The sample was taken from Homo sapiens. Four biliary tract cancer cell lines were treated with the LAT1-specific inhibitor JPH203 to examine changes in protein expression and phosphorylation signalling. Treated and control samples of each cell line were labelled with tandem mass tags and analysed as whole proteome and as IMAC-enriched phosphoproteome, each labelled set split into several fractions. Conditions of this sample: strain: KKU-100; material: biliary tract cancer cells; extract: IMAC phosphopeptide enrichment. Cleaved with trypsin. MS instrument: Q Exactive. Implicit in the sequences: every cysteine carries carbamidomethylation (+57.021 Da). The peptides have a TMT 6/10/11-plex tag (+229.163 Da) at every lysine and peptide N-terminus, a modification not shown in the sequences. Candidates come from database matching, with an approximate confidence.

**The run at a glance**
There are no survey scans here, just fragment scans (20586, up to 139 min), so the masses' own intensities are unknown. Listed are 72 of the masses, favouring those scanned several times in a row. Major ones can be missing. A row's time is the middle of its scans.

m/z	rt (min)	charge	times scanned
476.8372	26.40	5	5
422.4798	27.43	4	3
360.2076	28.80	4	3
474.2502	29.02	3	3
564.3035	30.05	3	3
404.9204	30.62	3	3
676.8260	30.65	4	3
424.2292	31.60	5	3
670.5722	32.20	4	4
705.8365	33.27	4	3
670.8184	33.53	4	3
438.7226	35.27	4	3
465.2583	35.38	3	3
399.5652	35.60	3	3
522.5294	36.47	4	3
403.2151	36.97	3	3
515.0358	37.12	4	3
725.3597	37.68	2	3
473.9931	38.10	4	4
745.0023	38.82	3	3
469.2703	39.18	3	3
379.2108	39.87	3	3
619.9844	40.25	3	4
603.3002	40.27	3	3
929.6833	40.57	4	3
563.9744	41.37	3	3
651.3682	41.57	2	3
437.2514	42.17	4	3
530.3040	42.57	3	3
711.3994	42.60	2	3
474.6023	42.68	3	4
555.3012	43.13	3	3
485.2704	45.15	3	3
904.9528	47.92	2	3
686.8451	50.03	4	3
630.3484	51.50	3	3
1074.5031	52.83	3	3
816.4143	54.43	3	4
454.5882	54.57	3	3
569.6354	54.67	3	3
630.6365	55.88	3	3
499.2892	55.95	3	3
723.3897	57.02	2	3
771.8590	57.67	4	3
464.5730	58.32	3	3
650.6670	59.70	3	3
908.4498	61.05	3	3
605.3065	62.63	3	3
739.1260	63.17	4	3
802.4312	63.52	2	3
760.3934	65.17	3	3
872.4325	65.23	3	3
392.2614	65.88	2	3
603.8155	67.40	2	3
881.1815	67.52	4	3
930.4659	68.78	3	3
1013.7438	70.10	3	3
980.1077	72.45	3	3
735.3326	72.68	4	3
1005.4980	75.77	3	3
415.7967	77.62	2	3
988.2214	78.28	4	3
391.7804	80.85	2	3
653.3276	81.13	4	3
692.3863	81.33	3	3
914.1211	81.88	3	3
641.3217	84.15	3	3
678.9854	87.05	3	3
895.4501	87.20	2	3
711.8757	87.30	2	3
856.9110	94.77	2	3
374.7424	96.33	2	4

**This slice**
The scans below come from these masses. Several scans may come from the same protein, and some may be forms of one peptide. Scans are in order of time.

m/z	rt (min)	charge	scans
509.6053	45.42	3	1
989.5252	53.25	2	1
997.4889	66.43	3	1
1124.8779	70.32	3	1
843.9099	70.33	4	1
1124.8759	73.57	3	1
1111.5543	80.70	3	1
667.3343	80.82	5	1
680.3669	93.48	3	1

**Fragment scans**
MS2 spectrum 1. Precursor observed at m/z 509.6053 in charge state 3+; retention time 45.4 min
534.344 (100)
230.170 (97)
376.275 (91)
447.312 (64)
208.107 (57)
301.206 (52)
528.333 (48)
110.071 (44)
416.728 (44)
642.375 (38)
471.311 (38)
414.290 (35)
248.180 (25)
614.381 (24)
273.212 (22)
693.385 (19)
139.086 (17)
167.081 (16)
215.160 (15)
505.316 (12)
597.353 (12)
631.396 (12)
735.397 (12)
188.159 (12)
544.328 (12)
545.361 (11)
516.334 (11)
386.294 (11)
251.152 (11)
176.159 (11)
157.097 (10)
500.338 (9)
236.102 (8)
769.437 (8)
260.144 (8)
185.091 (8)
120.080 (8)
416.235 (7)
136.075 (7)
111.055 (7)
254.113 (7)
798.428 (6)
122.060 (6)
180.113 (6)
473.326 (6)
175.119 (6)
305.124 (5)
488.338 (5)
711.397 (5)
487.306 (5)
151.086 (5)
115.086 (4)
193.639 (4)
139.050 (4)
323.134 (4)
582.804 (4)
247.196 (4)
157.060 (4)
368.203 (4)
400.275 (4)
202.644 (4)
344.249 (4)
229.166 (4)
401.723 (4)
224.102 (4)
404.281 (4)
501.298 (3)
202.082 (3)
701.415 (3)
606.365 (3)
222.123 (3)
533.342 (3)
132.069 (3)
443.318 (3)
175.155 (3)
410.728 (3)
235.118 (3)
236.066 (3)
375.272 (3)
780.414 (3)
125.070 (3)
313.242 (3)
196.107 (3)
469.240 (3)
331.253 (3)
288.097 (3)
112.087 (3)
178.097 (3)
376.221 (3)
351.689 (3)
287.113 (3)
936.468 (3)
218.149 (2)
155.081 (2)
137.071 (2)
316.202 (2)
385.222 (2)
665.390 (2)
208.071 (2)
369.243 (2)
Fragment annotation:
ion	m/z
y1	376.275
y2	447.312
y3	534.344
y4	631.396
y4^2+	316.202
b1	301.206
b2	414.290
b3	471.311
b4	528.333
b5	642.375
y3-18	516.334
b6-18	711.397
b7-98	798.428
a1	273.212
a2	386.294
a3	443.318
a4	500.338
a5	614.381
internal PS-28	157.097
internal PS-18	167.081
internal PS	185.091
internal NS	202.082
tag ion	230.170
Call: ALGGNSS[Phospho]PSAK [75%]; alternatively ALGGNS[Phospho]SPSAK [25%]
The doubt is over which residue is modified.

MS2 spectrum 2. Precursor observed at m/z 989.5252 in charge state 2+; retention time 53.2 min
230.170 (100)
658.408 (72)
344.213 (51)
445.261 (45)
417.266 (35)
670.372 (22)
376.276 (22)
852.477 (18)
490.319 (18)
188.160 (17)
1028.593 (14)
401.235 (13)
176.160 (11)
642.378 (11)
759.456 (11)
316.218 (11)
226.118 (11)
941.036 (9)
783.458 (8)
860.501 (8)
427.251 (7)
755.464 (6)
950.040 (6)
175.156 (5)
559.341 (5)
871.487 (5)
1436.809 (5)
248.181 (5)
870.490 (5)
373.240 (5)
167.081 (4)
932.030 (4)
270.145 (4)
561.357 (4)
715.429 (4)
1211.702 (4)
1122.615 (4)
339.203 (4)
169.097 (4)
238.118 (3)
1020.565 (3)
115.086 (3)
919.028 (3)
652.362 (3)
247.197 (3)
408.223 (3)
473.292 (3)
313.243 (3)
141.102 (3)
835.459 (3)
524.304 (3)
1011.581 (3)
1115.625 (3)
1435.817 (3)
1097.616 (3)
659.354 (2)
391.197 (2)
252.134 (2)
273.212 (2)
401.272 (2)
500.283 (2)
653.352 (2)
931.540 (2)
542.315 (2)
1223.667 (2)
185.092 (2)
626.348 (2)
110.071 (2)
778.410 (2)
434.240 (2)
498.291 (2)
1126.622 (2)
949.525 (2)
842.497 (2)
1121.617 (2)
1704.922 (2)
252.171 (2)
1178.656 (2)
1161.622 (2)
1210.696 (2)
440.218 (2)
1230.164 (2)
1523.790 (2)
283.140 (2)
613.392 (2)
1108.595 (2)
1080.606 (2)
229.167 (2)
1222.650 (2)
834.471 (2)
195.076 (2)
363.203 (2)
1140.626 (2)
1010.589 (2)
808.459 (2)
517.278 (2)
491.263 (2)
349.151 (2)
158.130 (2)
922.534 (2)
Fragment annotation:
ion	m/z
y1	376.276
y2	490.319
y3	561.357
y4	658.408
y5	759.456
y6	860.501
y7	931.540
y8	1028.593
b1	344.213
b2	445.261
b3	542.315
b4	670.372
b5	783.458
y2-17	473.292
y6-18	842.497
y8-18	1010.589
y9-98	1097.616
y10-98	1210.696
y12-98	1435.817
b2-18	427.251
b3-18	524.304
b4-18	652.362
b4-17	653.352
b6-98	852.477
b7-98	949.525
b8-98	1020.565
b9-98	1121.617
a1	316.218
a2	417.266
a4	642.378
a5	755.464
internal PA-28	141.102
internal PA	169.097
internal PQ	226.118
internal PAT-18	252.134
internal PAT	270.145
internal PAN	283.140
internal PQL	339.203
tag ion	230.170
Call: NTPQLS[Phospho]PATTPANK [99%]

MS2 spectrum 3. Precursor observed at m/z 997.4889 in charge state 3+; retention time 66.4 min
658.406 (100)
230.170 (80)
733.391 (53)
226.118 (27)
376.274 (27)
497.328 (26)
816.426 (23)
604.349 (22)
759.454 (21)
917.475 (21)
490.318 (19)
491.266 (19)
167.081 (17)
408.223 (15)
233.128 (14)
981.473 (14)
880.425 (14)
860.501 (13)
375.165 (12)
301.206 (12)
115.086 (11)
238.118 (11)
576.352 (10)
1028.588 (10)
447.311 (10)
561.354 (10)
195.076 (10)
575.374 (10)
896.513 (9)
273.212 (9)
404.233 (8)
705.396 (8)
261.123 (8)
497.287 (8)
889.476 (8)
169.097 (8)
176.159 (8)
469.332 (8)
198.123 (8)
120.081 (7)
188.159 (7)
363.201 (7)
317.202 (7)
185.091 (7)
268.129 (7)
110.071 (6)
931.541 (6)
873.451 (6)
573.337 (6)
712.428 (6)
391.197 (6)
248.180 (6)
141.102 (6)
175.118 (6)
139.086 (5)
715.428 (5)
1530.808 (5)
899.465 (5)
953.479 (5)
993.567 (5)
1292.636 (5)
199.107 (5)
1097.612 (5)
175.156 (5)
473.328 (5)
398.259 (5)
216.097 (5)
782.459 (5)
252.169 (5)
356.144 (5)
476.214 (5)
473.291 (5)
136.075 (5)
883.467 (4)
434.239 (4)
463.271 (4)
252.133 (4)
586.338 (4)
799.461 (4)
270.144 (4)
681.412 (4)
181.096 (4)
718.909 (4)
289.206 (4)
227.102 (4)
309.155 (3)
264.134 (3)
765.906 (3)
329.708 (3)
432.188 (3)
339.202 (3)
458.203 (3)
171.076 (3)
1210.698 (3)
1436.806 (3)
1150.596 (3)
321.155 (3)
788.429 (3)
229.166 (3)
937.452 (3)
Fragment annotation:
ion	m/z
y1	376.274
y2	490.318
y3	561.354
y4	658.406
y4^2+	329.708
y5	759.454
y6	860.501
y7	931.541
y8	1028.588
b1	317.202
b2	404.233
b3	491.266
b4	604.349
b5	733.391
b6	880.425
b7	981.473
y2-17	473.291
y9-98	1097.612
y10-98	1210.698
b4-18	586.338
b6-64	816.426
b7-64	917.475
a1	289.206
a3	463.271
a4	576.352
a5	705.396
a7	953.479
internal PAT-18	252.133
internal PAT	270.144
internal PQL	339.202
internal PYN	375.165
internal TPYN	476.214
immonium Y	136.075
tag ion	230.170
Call: SSSLEM[Oxidation]TPYNTPQLS[Phospho]PATTPANK isolated at M+1 [85%]; alternatively SSSLEM[Oxidation]TPYNT[Phospho]PQLSPATTPANK isolated at M+1 [5%]
The doubt is over which residue is modified.

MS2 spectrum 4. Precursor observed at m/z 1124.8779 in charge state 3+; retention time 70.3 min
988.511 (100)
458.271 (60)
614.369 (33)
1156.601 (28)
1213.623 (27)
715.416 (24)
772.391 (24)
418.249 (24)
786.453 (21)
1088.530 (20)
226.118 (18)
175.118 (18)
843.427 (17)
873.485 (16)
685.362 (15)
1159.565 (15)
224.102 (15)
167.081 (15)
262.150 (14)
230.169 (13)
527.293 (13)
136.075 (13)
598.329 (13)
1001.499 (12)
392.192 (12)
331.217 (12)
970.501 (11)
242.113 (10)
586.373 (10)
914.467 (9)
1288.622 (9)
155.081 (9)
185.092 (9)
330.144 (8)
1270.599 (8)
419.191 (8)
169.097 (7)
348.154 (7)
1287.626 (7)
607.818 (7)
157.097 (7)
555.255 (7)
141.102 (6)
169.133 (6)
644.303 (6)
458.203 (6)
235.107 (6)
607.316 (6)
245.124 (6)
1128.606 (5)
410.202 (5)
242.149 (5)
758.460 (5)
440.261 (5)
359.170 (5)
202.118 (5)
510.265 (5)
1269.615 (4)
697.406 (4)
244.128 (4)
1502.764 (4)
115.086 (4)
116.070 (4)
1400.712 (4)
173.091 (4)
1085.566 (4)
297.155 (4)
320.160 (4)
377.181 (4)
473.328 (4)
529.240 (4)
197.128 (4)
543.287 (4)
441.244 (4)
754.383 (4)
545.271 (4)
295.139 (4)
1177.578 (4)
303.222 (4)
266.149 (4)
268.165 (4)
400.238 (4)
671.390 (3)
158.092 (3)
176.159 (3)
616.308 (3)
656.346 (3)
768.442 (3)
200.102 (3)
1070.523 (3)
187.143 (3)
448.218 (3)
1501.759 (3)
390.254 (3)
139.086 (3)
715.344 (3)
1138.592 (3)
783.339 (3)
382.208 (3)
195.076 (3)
Fragment annotation:
ion	m/z
y1	175.118
y2	262.150
y4	458.271
y7	783.339
b1	331.217
b2	418.249
b4	614.369
b5	715.416
b6	786.453
b7	873.485
b8	988.511
b9	1085.566
b10	1156.601
b11	1213.623
y1-17	158.092
y2-17	245.124
y4-18	440.261
y4-17	441.244
y5-98	527.293
y6-98	598.329
y7-98	685.362
y8-98	772.391
y9-98	843.427
y10-98	914.467
y11-98	1001.499
y12-98	1088.530
y13-98	1159.565
y14-98	1287.626
y15-98	1400.712
y16-98	1501.759
b2-18	400.238
b5-18	697.406
b6-18	768.442
b8-18	970.501
b10-18	1138.592
a1	303.222
a2	390.254
a4	586.373
a6	758.460
a10	1128.606
internal PA-28	141.102
internal GP	155.081
internal SP-28	157.097
internal SP-18	167.081
internal PA	169.097
internal PV-28	169.133
internal TA	173.091
internal SP	185.092
internal PV	197.128
internal QA	200.102
internal GPS-18	224.102
internal PAG	226.118
internal YA	235.107
internal GPS	242.113
internal LQ	242.149
internal AAT	244.128
internal PSY-18	330.144
internal PSY	348.154
internal YAAA	377.181
internal PAGPS	410.202
internal PSYA	419.191
immonium Y	136.075
tag ion	230.169
y14-98 isotope	1288.622
y16-98 isotope	1502.764
Call: TSPVTASDPAGPSYAAATLQASSAASSAS[Phospho]PVSR [99%]

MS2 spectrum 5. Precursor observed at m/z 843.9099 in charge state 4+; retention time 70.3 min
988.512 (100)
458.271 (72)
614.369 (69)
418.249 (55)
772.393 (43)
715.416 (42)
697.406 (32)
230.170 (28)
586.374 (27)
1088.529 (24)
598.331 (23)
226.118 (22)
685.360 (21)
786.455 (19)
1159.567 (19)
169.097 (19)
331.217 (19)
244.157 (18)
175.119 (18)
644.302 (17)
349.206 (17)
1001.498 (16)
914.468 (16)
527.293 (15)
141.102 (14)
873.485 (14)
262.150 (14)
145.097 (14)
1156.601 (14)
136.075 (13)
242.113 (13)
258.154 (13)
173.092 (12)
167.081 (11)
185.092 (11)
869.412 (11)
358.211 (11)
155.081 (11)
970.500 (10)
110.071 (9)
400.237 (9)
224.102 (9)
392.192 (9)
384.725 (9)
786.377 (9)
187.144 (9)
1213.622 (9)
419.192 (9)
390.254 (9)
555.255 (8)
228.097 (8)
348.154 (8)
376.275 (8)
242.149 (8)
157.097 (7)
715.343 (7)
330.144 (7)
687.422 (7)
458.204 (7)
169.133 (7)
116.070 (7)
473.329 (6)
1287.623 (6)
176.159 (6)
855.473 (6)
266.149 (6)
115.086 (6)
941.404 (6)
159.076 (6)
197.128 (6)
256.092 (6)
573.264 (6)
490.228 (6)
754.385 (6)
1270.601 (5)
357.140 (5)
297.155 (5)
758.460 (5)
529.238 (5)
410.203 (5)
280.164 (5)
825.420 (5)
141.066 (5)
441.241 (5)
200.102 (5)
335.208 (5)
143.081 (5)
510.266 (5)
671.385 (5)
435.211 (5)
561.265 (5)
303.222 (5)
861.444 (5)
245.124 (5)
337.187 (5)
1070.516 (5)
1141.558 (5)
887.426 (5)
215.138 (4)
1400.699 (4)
The same neutral mass as scan 4, at another charge and at about the same time. Recurring here: that scan's b6, b7, b8, b10, b11, y1, y2 and y4.
Fragment annotation:
ion	m/z
y1	175.119
y2	262.150
y4	458.271
y9	941.404
b1	331.217
b2	418.249
b4	614.369
b5	715.416
b6	786.455
b7	873.485
b8	988.512
b10	1156.601
b11	1213.622
y2-17	245.124
y4-17	441.241
y5-98	527.293
y6-98	598.331
y7-98	685.360
y8-98	772.393
y10-98	914.468
y11-98	1001.498
y12-98	1088.529
y13-98	1159.567
y14-98	1287.623
y15-98	1400.699
b2-18	400.237
b5-18	697.406
b7-18	855.473
b8-18	970.500
a1	303.222
a2	390.254
a4	586.374
a5	687.422
a6	758.460
internal AA-28	115.086
internal AS-18	141.066
internal PA-28	141.102
internal AA	143.081
internal TA-28	145.097
internal GP	155.081
internal SP-28	157.097
internal AS	159.076
internal SP-18	167.081
internal PA	169.097
internal PV-28	169.133
internal TA	173.092
internal SP	185.092
internal TL-28	187.144
internal PV	197.128
internal QA	200.102
internal TL	215.138
internal GPS-18	224.102
internal PAG	226.118
internal GPS	242.113
internal LQ	242.149
internal PSY-18	330.144
internal PSY	348.154
internal PAGPS	410.203
internal PSYA	419.192
internal PSYAA	490.228
internal PSYAAA	561.265
internal PAGPSY	573.264
immonium Y	136.075
tag ion	230.170
Call: TSPVTASDPAGPSYAAATLQASSAASSAS[Phospho]PVSR [99%]

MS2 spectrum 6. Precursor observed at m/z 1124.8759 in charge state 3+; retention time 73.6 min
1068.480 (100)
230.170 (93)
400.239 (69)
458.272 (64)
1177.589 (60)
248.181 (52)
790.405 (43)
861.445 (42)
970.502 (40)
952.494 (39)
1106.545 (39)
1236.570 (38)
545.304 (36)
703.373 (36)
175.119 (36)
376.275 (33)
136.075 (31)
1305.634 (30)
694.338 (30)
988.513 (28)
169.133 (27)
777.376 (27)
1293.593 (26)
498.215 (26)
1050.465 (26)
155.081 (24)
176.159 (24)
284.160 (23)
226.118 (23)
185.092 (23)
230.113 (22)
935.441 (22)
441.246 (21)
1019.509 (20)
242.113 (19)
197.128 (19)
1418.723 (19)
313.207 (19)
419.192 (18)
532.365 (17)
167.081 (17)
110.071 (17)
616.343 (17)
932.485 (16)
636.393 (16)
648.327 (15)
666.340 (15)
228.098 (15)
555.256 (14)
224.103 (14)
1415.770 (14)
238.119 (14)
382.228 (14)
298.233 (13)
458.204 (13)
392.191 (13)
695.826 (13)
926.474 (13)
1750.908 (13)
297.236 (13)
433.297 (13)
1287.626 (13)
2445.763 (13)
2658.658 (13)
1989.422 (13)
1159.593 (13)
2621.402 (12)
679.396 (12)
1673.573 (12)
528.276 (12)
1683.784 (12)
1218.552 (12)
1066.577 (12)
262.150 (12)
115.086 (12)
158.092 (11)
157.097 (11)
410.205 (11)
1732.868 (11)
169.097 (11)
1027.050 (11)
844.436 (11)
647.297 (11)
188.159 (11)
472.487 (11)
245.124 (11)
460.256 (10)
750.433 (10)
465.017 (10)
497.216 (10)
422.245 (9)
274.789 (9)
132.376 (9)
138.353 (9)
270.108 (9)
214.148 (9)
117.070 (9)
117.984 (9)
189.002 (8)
Same neutral mass as scan 5, at another charge, but 3 min later. A modification may sit on another residue here, which would move the fragments between the two sites. Shared peaks include that scan's y1, y2 and y4.
Fragment annotation:
ion	m/z
y1	175.119
y2	262.150
y4	458.272
y5	545.304
y6	616.343
y7	703.373
y8	790.405
y9	861.445
y10	932.485
y11	1019.509
y12	1106.545
y13	1177.589
y14	1305.634
y15	1418.723
y19	1732.868
b2	498.215
b4	694.338
b8	1068.480
b10	1236.570
b11	1293.593
y1-17	158.092
y2-17	245.124
y4-17	441.246
y5-17	528.276
y14-18	1287.626
b2-98	400.239
b5-18	777.376
b7-18	935.441
b8-98	970.502
b8-18	1050.465
b10-18	1218.552
a4	666.340
internal GP	155.081
internal PS-28	157.097
internal PS-18	167.081
internal PA	169.097
internal PV-28	169.133
internal PS	185.092
internal PV	197.128
internal GPS-18	224.103
internal PAG	226.118
internal SAA	230.113
internal GPS	242.113
internal SPV	284.160
internal PAGPS	410.205
internal PSYA	419.192
immonium Y	136.075
tag ion	230.170
Call: TS[Phospho]PVTASDPAGPSYAAATLQASSAASSASPVSR [55%]; alternatively T[Phospho]SPVTASDPAGPSYAAATLQASSAASSASPVSR [40%]
The doubt is over which residue is modified.

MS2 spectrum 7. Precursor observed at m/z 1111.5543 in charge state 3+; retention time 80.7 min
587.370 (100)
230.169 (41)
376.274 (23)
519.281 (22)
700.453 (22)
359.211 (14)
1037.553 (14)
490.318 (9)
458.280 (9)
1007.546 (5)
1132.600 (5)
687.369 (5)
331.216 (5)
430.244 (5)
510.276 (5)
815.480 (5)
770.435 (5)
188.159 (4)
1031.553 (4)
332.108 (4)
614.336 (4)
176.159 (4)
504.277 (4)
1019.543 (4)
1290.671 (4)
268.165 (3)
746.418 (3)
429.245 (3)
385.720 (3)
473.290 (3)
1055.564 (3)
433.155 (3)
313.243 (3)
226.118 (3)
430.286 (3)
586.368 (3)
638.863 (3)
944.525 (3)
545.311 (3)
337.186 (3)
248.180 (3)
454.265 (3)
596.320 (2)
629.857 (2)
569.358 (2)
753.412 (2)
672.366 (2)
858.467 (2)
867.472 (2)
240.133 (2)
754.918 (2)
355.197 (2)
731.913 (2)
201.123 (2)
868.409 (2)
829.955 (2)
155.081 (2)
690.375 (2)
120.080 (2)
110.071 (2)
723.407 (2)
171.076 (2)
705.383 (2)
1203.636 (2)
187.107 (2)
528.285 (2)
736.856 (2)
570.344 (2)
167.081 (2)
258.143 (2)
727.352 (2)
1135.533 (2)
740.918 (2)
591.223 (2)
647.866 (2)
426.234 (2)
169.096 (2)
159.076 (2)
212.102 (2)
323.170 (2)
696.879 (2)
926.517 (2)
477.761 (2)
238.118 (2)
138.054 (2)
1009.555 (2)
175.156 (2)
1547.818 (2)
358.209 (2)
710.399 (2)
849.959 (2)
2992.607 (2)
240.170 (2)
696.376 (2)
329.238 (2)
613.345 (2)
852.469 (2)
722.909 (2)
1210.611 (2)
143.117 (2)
Fragment annotation:
ion	m/z
y1	376.274
y2	490.318
y3	587.370
y4	700.453
y5	815.480
y6	944.525
y7	1031.553
y8	1132.600
y9	1203.636
y10	1290.671
b1	359.211
b2	458.280
b3	545.311
b5	868.409
y2-17	473.290
y3-18	569.358
y3-17	570.344
y6-18	926.517
b4-98	614.336
b5-98	770.435
b5-98^2+	385.720
b7-98^2+	477.761
b8-98	1055.564
b8-18	1135.533
b8-98^2+	528.285
b12-98^2+	705.383
b13-98^2+	754.918
a1	331.216
a2	430.286
internal PG	155.081
internal SA	159.076
internal VS-18	169.096
internal VS	187.107
internal LS	201.123
internal PN	212.102
internal GLS-18	240.133
internal GLS	258.143
internal PGL	268.165
internal SED	332.108
internal PGLS	355.197
internal TSED	433.155
internal PGLSV	454.265
tag ion	230.169
Call: EVSS[Phospho]RPSTPGLSVVS[Phospho]GISATSEDIPNK [85%]; alternatively EVSS[Phospho]RPSTPGLSVVSGIS[Phospho]ATSEDIPNK [5%]
The doubt is over which residue is modified.

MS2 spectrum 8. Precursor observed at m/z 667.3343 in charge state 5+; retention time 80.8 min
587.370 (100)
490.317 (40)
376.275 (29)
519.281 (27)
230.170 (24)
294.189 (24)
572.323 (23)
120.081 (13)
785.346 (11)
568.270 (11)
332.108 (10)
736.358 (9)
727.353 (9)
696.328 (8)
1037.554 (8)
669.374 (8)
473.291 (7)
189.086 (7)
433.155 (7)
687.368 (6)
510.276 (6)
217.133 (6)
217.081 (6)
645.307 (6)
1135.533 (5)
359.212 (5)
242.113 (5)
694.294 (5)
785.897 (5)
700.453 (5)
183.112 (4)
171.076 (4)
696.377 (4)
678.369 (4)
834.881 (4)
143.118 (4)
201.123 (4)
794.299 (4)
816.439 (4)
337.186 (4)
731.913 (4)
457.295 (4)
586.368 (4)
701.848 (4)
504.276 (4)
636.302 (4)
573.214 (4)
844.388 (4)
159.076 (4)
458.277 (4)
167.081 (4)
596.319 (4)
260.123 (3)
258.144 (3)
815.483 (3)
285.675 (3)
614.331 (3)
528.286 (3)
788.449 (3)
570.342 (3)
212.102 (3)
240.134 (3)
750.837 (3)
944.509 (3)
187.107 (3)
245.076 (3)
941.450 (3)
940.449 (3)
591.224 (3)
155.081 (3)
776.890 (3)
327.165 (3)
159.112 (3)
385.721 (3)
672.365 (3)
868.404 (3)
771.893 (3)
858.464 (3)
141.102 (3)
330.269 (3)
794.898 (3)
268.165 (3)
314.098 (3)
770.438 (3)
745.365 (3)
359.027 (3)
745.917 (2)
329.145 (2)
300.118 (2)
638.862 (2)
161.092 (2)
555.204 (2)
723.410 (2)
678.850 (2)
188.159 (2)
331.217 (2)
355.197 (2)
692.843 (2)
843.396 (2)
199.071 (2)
Fragment annotation:
ion	m/z
y1	376.275
y2	490.317
y3	587.370
y3^2+	294.189
y4	700.453
y5	815.483
b1	359.212
b2	458.277
b5	868.404
b10^2+	694.294
b11^2+	750.837
y2-17	473.291
y3-17	570.342
y3-17^2+	285.675
b4-98	614.331
b5-98	770.438
b5-98^2+	385.721
b8-98	1135.533
b8-98^2+	568.270
b10-98^2+	645.307
b11-98^2+	701.848
b12-98^2+	745.365
b12-18^2+	785.346
b13-98^2+	794.898
b13-18^2+	834.881
a1	331.217
internal PG	155.081
internal SA	159.076
internal SV-28	159.112
internal TS-28	161.092
internal TS-18	171.076
internal LS-18	183.112
internal SV	187.107
internal TS	189.086
internal SE-18	199.071
internal LS	201.123
internal PN	212.102
internal SE	217.081
internal GLS-18	240.134
internal SAT-18	242.113
internal ED	245.076
internal GLS	258.144
internal SAT	260.123
internal PGL	268.165
internal SED-18	314.098
internal SED	332.108
internal PGLS	355.197
internal TSED	433.155
tag ion	230.170
Call: EVS[Phospho]SRPST[Phospho]PGLSVVSGISATSEDIPNK [35%]; alternatively EVSS[Phospho]RPST[Phospho]PGLSVVSGISATSEDIPNK [25%]; alternatively EVS[Phospho]SRPS[Phospho]TPGLSVVSGISATSEDIPNK [15%]; alternatively EVSSRPS[Phospho]T[Phospho]PGLSVVSGISATSEDIPNK [10%]
The doubt is over which residue is modified.

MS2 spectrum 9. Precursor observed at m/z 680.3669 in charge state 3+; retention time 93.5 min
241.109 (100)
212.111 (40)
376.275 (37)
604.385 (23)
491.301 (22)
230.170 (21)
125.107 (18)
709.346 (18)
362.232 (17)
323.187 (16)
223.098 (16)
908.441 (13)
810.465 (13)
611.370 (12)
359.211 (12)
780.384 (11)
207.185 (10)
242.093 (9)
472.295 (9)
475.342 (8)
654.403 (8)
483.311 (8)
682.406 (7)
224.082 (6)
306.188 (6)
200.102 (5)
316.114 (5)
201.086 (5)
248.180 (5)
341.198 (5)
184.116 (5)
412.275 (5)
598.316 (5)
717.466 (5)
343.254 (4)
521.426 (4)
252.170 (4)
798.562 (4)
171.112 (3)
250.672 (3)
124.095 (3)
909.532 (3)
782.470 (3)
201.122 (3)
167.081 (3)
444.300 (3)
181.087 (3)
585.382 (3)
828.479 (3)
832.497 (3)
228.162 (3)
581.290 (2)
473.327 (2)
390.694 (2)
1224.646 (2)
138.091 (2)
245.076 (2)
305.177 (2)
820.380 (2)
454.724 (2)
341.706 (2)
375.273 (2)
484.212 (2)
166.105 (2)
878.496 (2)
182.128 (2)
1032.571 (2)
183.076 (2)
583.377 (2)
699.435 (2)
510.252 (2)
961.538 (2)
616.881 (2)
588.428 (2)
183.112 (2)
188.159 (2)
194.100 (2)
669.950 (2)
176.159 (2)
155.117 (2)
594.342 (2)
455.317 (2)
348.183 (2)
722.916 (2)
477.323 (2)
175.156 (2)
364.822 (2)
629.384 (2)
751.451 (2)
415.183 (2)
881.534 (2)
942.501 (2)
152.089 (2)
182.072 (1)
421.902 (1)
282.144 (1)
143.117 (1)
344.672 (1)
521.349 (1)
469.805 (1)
Fragment annotation:
ion	m/z
y1	376.275
y2	491.301
y3	604.385
y4	717.466
y5	832.497
y6	961.538
y7	1032.571
b1	343.254
b2	510.252
b3	581.290
b4	709.346
b5	780.384
b6	908.441
b2-98	412.275
b3-98	483.311
b4-98	611.370
b5-98	682.406
b6-98	810.465
b7-98	909.532
b10-98	1224.646
internal AED	316.114
internal VAED	415.183
tag ion	230.170
Call: LS[Phospho]AQAQVAEDILDK [99%]

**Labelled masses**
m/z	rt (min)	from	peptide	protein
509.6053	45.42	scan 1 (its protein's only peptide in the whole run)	ALGGNSS[Phospho]PSAK (site uncertain)	RPLP2 (rests on one peptide)
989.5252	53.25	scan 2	NTPQLS[Phospho]PATTPANK	GAPVD1
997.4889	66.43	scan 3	SSSLEM[Oxidation]TPYNTPQLS[Phospho]PATTPANK isolated at M+1 (site uncertain)	GAPVD1
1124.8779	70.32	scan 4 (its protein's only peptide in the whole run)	TSPVTASDPAGPSYAAATLQASSAASSAS[Phospho]PVSR	XRCC1 (rests on one peptide)
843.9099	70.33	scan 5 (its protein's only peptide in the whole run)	TSPVTASDPAGPSYAAATLQASSAASSAS[Phospho]PVSR	XRCC1 (rests on one peptide)
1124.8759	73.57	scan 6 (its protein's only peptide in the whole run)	TS[Phospho]PVTASDPAGPSYAAATLQASSAASSASPVSR (site uncertain)	XRCC1 (rests on one peptide)
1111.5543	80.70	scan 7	EVSS[Phospho]RPSTPGLSVVS[Phospho]GISATSEDIPNK (site uncertain)	GAPVD1
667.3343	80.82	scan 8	EVS[Phospho]SRPST[Phospho]PGLSVVSGISATSEDIPNK (site uncertain)	GAPVD1
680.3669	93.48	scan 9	LS[Phospho]AQAQVAEDILDK	GAPVD1

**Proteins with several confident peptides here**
- Scans 2, 3, 7, 8 and 9: 4 peptides of GTPase-activating protein and VPS9 domain-containing protein 1 (GAPVD1, Q14C86). These scans cover residues 452-474, 755-781 and 1022-1035 of its 1478 residues.